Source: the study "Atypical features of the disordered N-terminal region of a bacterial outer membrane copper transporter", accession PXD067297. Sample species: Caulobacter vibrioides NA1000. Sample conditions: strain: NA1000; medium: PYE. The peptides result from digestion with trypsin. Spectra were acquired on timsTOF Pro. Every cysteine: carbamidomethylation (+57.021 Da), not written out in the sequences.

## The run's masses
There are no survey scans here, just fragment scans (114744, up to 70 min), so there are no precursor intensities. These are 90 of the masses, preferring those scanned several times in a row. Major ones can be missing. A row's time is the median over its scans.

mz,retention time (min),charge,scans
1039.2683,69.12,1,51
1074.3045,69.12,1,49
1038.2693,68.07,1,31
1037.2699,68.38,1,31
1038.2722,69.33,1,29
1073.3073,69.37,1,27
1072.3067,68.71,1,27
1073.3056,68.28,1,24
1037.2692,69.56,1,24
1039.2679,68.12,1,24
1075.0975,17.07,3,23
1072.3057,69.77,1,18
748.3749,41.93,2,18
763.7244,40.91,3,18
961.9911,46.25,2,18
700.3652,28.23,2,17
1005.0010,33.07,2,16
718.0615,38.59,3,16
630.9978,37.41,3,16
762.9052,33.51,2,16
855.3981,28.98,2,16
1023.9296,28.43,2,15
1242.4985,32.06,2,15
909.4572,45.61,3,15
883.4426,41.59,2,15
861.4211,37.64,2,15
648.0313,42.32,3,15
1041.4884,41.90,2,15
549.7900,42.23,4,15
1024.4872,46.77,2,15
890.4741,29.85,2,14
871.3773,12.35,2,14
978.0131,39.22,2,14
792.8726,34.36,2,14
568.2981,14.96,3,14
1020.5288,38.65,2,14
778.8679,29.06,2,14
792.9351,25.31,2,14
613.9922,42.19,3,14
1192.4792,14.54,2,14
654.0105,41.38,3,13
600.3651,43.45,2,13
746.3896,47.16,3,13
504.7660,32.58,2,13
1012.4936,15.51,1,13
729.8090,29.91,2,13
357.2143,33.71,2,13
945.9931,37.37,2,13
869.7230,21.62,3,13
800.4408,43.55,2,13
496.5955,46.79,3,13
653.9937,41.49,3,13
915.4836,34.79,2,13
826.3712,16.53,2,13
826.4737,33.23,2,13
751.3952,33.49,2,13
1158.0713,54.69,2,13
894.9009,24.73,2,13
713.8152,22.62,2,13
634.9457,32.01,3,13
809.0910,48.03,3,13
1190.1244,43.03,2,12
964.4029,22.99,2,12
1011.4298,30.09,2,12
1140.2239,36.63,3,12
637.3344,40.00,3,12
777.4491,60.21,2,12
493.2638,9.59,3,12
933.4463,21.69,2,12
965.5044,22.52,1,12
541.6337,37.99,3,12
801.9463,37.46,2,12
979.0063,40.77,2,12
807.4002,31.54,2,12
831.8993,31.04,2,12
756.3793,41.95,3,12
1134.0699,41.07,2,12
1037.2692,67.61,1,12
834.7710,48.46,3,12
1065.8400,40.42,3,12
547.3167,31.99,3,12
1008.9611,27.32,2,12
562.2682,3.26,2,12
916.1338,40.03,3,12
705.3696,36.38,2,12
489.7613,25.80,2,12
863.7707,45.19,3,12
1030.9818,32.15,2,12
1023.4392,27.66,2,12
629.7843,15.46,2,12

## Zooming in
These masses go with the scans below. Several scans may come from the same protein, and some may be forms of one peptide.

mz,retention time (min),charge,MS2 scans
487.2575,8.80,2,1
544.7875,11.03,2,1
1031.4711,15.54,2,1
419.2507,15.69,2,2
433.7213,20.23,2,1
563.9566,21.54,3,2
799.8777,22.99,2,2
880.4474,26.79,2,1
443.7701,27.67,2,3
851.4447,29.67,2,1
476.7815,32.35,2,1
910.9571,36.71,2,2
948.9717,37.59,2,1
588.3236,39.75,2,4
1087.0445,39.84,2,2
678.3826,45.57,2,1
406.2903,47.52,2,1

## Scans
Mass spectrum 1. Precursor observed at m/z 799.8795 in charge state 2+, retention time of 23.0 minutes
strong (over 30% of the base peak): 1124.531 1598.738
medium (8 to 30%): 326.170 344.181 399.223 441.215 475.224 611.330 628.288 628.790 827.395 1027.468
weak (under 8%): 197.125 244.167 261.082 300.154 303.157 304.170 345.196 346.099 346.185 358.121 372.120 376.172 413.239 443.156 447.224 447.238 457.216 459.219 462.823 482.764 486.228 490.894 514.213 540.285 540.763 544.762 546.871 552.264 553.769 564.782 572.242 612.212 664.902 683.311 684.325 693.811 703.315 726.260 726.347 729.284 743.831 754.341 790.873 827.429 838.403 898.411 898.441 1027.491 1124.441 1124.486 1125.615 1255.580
Matched peaks: 197.13 = b2-H2O; 326.17 = b3-H2O; 344.18 = b3; 441.22 = y3; 447.22 = a4; 457.22 = b4-H2O; 475.22 = b4; 514.21 = internal PEATD; 540.29 = y4; 553.77 = y10-H2O^2; 611.33 = y5; 628.29 = y11^2; 683.31 = b6-H2O; 726.35 = y6; 754.34 = b7-H2O; 790.87 = parent-H2O^2; 827.40 = y7; 898.44 = y8; 1027.49 = y9; 1124.53 = y10; 1255.58 = y11; 1598.74 = parent
What it could be:
1. LTEMPEATDAVHER (near certain, 99%)
Protein: histidine kinase (CCNA_00248, A0A0H3C350)

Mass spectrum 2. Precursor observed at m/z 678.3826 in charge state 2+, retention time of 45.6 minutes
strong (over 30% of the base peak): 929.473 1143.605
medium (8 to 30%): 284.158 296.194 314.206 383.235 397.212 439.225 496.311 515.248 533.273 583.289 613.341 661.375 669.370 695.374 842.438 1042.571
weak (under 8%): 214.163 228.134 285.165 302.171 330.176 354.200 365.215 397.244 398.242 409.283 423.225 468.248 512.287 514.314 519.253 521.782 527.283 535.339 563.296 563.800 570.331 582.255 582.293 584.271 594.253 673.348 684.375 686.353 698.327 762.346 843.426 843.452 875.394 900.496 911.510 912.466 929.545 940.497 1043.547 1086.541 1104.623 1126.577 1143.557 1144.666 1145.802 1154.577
Matched peaks: 228.13 = internal IN; 296.19 = b3-H2O; 302.17 = internal TLS; 314.21 = b3; 397.21 = y3; 409.28 = b4-H2O; 468.25 = y4; 496.31 = b5-H2O; 514.31 = b5; 521.78 = y9^2; 563.30 = y10-H2O^2; 563.80 = y10-NH3^2; 582.29 = y5; 669.37 = parent-H2O^2; 695.37 = y6; 842.44 = y7; 929.47 = y8; 1042.57 = y9; 1104.62 = b10-H2O; 1126.58 = y10-NH3; 1143.61 = y10
What it could be:
1. IVTLSFINAYSK (near certain, 99%)
Protein: Curli production assembly/transport component csgg (CCNA_02207, A0A0H3CBG3)

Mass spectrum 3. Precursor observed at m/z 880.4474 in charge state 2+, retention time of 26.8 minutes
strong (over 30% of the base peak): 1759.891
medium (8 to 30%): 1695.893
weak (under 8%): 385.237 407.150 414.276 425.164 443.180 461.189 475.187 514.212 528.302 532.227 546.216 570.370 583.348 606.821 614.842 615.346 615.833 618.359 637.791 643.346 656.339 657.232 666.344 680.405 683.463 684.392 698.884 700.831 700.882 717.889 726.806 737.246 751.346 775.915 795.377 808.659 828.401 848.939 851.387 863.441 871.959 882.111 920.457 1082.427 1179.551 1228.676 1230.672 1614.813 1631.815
Matched peaks: 414.28 = y4; 443.18 = b4-H2O; 461.19 = b4; 514.21 = b5-H2O; 532.23 = b5; 570.37 = y5; 614.84 = y11^2; 615.35 = y11^2 M+1; 683.46 = y6; 700.88 = y13^2; 1228.68 = y11; 1759.89 = parent
What it could be:
1. [+42.0106]-TDTTAPM[+15.9949]TEALRPVAK (very likely, 90%)
Protein: Conserved hypothetical membrane protein (CCNA_00751, A0A0H3C6I9)

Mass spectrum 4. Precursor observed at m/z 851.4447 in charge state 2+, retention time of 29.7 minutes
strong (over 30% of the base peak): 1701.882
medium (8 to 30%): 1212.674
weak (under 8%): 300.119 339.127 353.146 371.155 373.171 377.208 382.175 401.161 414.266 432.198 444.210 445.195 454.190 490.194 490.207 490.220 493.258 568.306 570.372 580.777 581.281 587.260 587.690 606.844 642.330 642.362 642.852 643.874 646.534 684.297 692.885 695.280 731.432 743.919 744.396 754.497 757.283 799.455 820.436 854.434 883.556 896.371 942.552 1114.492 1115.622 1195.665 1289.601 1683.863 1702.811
Matched peaks: 300.12 = b3-H2O; 401.16 = b4-H2O; 414.27 = y4; 490.22 = b5; 570.37 = y5; 587.26 = b6; 606.84 = y11^2; 642.36 = y12^2; 692.89 = y13^2; 754.50 = y7; 1114.49 = b11-H2O; 1115.62 = y10; 1195.67 = y11-NH3; 1212.67 = y11; 1701.88 = parent
What it could be:
1. TDTTAPMTEALRPVAK (very likely, 90%)
Protein: Conserved hypothetical membrane protein (CCNA_00751, A0A0H3C6I9)

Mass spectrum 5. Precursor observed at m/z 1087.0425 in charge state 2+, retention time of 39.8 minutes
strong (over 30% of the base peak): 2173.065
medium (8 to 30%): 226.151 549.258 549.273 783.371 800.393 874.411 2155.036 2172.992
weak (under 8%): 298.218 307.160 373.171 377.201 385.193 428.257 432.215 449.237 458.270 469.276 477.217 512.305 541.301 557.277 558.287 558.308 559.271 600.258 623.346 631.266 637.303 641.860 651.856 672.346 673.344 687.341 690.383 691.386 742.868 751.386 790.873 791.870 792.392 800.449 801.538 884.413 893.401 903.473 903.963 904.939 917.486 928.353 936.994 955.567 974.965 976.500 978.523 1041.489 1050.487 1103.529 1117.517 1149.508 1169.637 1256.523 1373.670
Matched peaks: 298.22 = b3; 377.20 = y3; 549.27 = y5; 558.29 = b5; 672.35 = b6; 673.34 = y7-H2O; 687.34 = y15^2; 742.87 = y16-NH3^2; 751.39 = y16^2; 783.37 = b7-NH3; 800.39 = b7; 976.50 = y10; 1041.49 = b10; 1373.67 = y15; 2173.07 = parent
What it could be:
1. IIAEMNQPGSGVDVAAATAAMR (very likely, 90%)
Protein: Conserved hypothetical membrane protein (CCNA_00751, A0A0H3C6I9)

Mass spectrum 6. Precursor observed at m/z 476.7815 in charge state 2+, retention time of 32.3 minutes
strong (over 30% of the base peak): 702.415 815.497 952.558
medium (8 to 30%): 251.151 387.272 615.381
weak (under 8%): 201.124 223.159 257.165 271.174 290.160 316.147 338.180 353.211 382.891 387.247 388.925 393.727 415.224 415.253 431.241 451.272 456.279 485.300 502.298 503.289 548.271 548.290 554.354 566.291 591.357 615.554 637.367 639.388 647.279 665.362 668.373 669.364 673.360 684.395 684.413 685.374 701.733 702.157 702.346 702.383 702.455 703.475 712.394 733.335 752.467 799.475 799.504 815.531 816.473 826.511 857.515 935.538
Matched peaks: 201.12 = internal LS; 223.16 = a2; 251.15 = b2; 271.17 = y2-NH3; 338.18 = b3; 387.27 = y3; 451.27 = b4; 502.30 = y4; 548.29 = b5-H2O; 566.29 = b5; 615.38 = y5; 637.37 = a6; 665.36 = b6; 684.40 = y6-H2O; 702.42 = y6; 815.50 = y7; 952.56 = parent
What it could be:
1. HLSLDVLR (near certain, 99%)
Protein: Conserved hypothetical membrane protein (CCNA_00751, A0A0H3C6I9)

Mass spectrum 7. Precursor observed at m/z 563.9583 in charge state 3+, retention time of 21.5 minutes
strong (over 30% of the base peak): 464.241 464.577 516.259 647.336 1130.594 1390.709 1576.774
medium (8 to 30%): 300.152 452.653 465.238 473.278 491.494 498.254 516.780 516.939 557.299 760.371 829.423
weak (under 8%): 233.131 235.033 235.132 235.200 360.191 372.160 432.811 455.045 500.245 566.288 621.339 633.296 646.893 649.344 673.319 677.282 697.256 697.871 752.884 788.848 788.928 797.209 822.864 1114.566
Matched peaks: 300.15 = b3; 360.19 = internal PYV; 464.24 = y13^3; 464.58 = y13^3 M+1; 516.26 = y10^2; 647.34 = y12^2; 673.32 = y7; 760.37 = y14^2; 829.42 = y8; 1114.57 = b10; 1130.59 = y11; 1390.71 = y13; 1576.77 = y15
What it could be:
1. LGEPYVTTRPGAEGSR (near certain, 99%)
Protein: histidine kinase (CCNA_00248, A0A0H3C350)

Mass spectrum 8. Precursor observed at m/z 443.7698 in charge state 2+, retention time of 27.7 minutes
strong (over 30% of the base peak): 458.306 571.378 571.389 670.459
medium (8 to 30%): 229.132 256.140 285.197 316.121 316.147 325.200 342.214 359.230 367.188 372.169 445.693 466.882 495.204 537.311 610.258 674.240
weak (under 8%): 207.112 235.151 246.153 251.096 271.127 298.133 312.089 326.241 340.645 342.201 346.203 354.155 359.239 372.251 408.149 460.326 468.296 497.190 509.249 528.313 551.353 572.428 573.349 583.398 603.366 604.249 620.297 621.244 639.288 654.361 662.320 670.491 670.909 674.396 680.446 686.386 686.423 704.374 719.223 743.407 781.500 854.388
Matched peaks: 229.13 = y2-NH3; 246.15 = y2; 316.15 = b3; 326.24 = internal IVI; 342.20 = internal EVI; 342.21 = y3-NH3; 359.24 = y3; 458.31 = y4; 571.39 = y5; 670.46 = y6; 781.50 = y7-H2O
What it could be:
1. SEVIVIAR (near certain, 99%)
Protein: histidine kinase (CCNA_00248, A0A0H3C350)

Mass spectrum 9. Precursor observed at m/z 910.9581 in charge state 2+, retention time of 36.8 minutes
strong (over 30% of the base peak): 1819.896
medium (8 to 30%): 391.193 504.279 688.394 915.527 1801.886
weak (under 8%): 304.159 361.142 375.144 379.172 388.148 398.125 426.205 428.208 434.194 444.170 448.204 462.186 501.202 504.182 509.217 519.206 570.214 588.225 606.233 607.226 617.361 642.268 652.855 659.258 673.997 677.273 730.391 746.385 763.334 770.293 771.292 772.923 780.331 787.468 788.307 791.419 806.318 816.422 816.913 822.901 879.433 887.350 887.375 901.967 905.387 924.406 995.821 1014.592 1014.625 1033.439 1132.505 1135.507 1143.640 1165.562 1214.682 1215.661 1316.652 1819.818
Matched peaks: no ion series assigned
What it could be: no confident match
Seems to contain ions of: STGDTGSAEVQVAILSER, 2+, precursor 910.46. Ions: 304.16 = y2; 391.19 = y3; 462.19 = b5; 504.28 = y4; 519.21 = b6; 606.23 = b7; 617.36 = y5; 677.27 = b8; 688.39 = y6; 787.47 = y7; 806.32 = b9; 905.39 = b10; 915.53 = y8; 1014.59 = y9; 1033.44 = b11; 1132.51 = b12; 1143.64 = y10

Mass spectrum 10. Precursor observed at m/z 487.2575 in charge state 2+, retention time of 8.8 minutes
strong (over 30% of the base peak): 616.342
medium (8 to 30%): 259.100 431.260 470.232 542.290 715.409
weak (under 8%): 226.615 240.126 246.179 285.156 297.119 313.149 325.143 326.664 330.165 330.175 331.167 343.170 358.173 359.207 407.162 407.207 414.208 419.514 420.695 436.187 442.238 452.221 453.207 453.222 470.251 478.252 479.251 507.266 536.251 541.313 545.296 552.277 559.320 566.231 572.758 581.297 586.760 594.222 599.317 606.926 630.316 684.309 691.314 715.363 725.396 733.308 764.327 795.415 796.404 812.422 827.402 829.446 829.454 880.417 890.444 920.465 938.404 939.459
Matched peaks: 246.18 = y2; 285.16 = internal VGQ; 330.18 = a4; 358.17 = b4; 431.26 = y4; 478.25 = parent-H2O^2; 542.29 = y5-NH3; 559.32 = y5; 599.32 = y6-NH3; 616.34 = y6; 715.41 = y7; 812.42 = y8-NH3; 827.40 = b9; 829.45 = y8
What it could be:
1. GSNVGQGQVK (near certain, 99%)
Protein: Curli production assembly/transport component csgg (CCNA_02207, A0A0H3CBG3)

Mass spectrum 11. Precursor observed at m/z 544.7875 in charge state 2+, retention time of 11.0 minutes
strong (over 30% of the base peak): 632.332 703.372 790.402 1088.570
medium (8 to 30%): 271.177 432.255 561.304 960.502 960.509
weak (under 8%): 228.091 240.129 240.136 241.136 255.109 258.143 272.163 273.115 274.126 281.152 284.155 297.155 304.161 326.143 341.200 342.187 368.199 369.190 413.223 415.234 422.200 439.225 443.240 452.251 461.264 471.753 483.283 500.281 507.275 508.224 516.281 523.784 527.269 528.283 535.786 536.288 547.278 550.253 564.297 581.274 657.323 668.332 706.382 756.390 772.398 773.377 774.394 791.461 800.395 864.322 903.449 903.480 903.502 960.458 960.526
Matched peaks: 240.14 = internal EK-H2O; 258.14 = internal EK; 304.16 = y2; 368.20 = b5-H2O; 415.23 = y3-NH3; 432.26 = y3; 439.23 = b6-H2O; 443.24 = y8-H2O^2; 452.25 = y8^2; 471.75 = y9-H2O^2; 500.28 = a7; 507.28 = y10-H2O^2; 516.28 = y10^2; 528.28 = b7; 535.79 = parent-H2O^2; 561.30 = y4; 632.33 = y5; 657.32 = b8; 703.37 = y6; 772.40 = y7-H2O; 773.38 = y7-NH3; 790.40 = y7; 903.48 = y8; 960.51 = y9; 1088.57 = parent
What it could be:
1. GAGLSAAEKER (near certain, 99%)
Protein: Curli production assembly/transport component csgg (CCNA_02207, A0A0H3CBG3)

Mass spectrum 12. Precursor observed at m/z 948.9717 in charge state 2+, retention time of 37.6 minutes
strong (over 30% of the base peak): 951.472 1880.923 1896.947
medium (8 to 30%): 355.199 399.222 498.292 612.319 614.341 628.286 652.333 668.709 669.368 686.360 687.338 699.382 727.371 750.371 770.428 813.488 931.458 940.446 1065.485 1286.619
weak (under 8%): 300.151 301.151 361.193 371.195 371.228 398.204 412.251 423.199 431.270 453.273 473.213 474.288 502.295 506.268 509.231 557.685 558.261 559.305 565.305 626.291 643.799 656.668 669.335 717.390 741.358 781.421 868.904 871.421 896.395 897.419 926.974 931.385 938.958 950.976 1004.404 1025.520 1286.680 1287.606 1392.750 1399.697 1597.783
Matched peaks: 300.15 = b3; 361.19 = y2; 371.23 = a4; 399.22 = b4; 474.29 = y3; 498.29 = b5; 652.33 = b7-NH3; 669.34 = y5-NH3; 669.37 = b7; 686.36 = y5; 741.36 = y14-NH3^2; 940.45 = parent-NH3^2; 1597.78 = y15; 1896.95 = parent
What it could be:
1. VEAVVNGPSGETAPDIWR (very likely, 90%)
Protein: histidine kinase (CCNA_00248, A0A0H3C350)

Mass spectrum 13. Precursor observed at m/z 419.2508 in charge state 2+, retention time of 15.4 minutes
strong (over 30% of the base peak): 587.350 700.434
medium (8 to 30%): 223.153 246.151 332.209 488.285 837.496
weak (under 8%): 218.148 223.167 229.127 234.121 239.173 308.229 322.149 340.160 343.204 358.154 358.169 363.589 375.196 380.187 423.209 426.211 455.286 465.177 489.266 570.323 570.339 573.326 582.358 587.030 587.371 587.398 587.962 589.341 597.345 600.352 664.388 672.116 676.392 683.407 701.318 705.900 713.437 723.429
Matched peaks: 223.15 = a2; 229.13 = y2-NH3; 332.21 = b3-H2O; 358.17 = y3-NH3; 375.20 = y3; 455.29 = internal IVIE; 488.29 = y4; 570.32 = y5-NH3; 587.35 = y5; 683.41 = y6-NH3; 700.43 = y6; 837.50 = parent
What it could be:
1. HIVIEAR (near certain, 99%)
Protein: histidine kinase (CCNA_00248, A0A0H3C350)

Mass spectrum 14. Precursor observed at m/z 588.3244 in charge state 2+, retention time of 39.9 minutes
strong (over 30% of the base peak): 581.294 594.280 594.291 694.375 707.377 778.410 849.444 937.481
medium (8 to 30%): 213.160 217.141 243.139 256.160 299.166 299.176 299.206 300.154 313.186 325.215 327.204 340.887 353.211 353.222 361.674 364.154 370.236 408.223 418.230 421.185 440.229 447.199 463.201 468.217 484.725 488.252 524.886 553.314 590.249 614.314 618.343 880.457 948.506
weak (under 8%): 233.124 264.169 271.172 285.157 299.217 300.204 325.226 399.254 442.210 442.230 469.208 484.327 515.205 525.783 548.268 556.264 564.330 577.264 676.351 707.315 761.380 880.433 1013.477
Matched peaks: 299.21 = a4; 300.15 = internal LGE; 313.19 = internal AALG; 327.20 = b4; 408.22 = y3; 577.26 = y5-NH3; 594.29 = y5; 707.38 = y6; 761.38 = y7-NH3; 778.41 = y7; 849.44 = y8; 948.51 = y9
What it could be:
1. GGLVAALGENFK (near certain, 99%)
Protein: Conserved hypothetical membrane protein (CCNA_00751, A0A0H3C6I9)

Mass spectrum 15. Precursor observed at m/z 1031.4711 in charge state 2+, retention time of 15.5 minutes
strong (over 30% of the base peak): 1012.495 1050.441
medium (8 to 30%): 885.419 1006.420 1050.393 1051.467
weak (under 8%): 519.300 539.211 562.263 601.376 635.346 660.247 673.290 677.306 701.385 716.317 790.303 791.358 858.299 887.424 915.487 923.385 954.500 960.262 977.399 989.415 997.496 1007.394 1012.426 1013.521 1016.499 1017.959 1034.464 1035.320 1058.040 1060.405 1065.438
Matched peaks: no ion series assigned
What it could be: unidentified

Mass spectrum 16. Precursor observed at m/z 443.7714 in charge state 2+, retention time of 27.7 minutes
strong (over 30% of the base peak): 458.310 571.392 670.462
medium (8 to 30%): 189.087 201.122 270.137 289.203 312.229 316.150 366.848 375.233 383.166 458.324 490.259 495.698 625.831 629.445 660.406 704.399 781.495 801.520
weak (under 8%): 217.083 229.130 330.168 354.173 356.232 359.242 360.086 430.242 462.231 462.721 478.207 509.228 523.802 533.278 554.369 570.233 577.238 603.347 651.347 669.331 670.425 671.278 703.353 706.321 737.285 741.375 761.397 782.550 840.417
The same precursor as scan 8 and at about the same time. Recurring here: scan 8's b3, y3, y4, y5 and y6.
Matched peaks: 189.09 = a2; 217.08 = b2; 229.13 = y2-NH3; 312.23 = internal VIV; 316.15 = b3; 359.24 = y3; 458.31 = y4; 554.37 = y5-NH3; 571.39 = y5; 670.46 = y6; 781.50 = y7-H2O
What it could be:
1. SEVIVIAR (near certain, 98%)
Protein: histidine kinase (CCNA_00248, A0A0H3C350)

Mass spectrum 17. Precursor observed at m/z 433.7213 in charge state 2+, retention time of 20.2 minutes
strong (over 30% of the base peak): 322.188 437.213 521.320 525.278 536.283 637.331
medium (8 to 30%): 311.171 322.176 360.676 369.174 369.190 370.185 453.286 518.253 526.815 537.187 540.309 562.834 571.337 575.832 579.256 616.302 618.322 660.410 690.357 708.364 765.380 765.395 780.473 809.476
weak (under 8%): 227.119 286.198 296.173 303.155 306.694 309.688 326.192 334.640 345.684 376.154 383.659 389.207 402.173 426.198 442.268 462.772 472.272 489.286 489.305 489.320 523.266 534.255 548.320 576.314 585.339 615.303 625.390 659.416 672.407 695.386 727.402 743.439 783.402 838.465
Matched peaks: 322.19 = y2; 345.68 = y6-H2O^2; 437.21 = y3; 536.28 = y4; 637.33 = y5; 690.36 = y6-H2O; 708.36 = y6; 765.40 = y7
What it could be:
1. TGATVDFR (near certain, 99%)
Protein: histidine kinase (CCNA_00248, A0A0H3C350)

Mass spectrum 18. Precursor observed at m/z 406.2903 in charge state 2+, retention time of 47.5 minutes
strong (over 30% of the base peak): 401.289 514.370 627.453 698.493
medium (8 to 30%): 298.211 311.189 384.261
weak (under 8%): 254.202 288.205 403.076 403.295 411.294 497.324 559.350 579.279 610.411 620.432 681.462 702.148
Matched peaks: 288.21 = y2; 298.21 = b3; 384.26 = y3-NH3; 401.29 = y3; 411.29 = b4; 514.37 = y4; 627.45 = y5; 681.46 = y6-NH3; 698.49 = y6
What it could be:
1. LALLLLR (toss-up, 50%)
2. LAILLIR (toss-up, 50%)
Protein: Conserved hypothetical membrane protein (CCNA_00751, A0A0H3C6I9)

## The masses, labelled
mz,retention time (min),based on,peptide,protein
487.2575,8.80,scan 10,GSNVGQGQVK,Curli production assembly/transport component csgg (A0A0H3CBG3)
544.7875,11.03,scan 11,GAGLSAAEKER,Curli production assembly/transport component csgg (A0A0H3CBG3)
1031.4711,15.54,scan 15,not assigned,-
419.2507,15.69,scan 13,HIVIEAR,histidine kinase (A0A0H3C350)
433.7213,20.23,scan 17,TGATVDFR,histidine kinase (A0A0H3C350)
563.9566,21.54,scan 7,LGEPYVTTRPGAEGSR,histidine kinase (A0A0H3C350)
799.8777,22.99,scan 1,LTEMPEATDAVHER,histidine kinase (A0A0H3C350)
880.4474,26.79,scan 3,[+42.0106]-TDTTAPM[+15.9949]TEALRPVAK,Conserved hypothetical membrane protein (A0A0H3C6I9)
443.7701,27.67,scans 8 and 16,SEVIVIAR,histidine kinase (A0A0H3C350)
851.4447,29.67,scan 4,TDTTAPMTEALRPVAK,Conserved hypothetical membrane protein (A0A0H3C6I9)
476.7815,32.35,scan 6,HLSLDVLR,Conserved hypothetical membrane protein (A0A0H3C6I9)
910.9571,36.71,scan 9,not assigned,-
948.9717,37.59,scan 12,VEAVVNGPSGETAPDIWR,histidine kinase (A0A0H3C350)
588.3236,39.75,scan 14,GGLVAALGENFK,Conserved hypothetical membrane protein (A0A0H3C6I9)
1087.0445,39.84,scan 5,IIAEMNQPGSGVDVAAATAAMR,Conserved hypothetical membrane protein (A0A0H3C6I9)
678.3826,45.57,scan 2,IVTLSFINAYSK,Curli production assembly/transport component csgg (A0A0H3CBG3)
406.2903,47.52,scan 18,LALLLLR (I or L uncertain),Conserved hypothetical membrane protein (A0A0H3C6I9)

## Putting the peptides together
- Scans 1, 7, 8, 12, 13, 16 and 17: 6 peptides of histidine kinase (CCNA_00248, A0A0H3C350). These scans cover residues 294-307, 328-345, 366-373, 378-384, 398-413 and 433-440 of its 466 residues.
- Scans 2, 10 and 11: 3 peptides of Curli production assembly/transport component csgg (CCNA_02207, A0A0H3CBG3). These scans cover residues 91-101, 112-121 and 222-233 of its 316 residues.
- Scans 3, 4, 5, 6, 14 and 18: 5 peptides of Conserved hypothetical membrane protein (CCNA_00751, A0A0H3C6I9). These scans cover residues 2-17, 21-28, 185-218 and 313-319 of its 413 residues.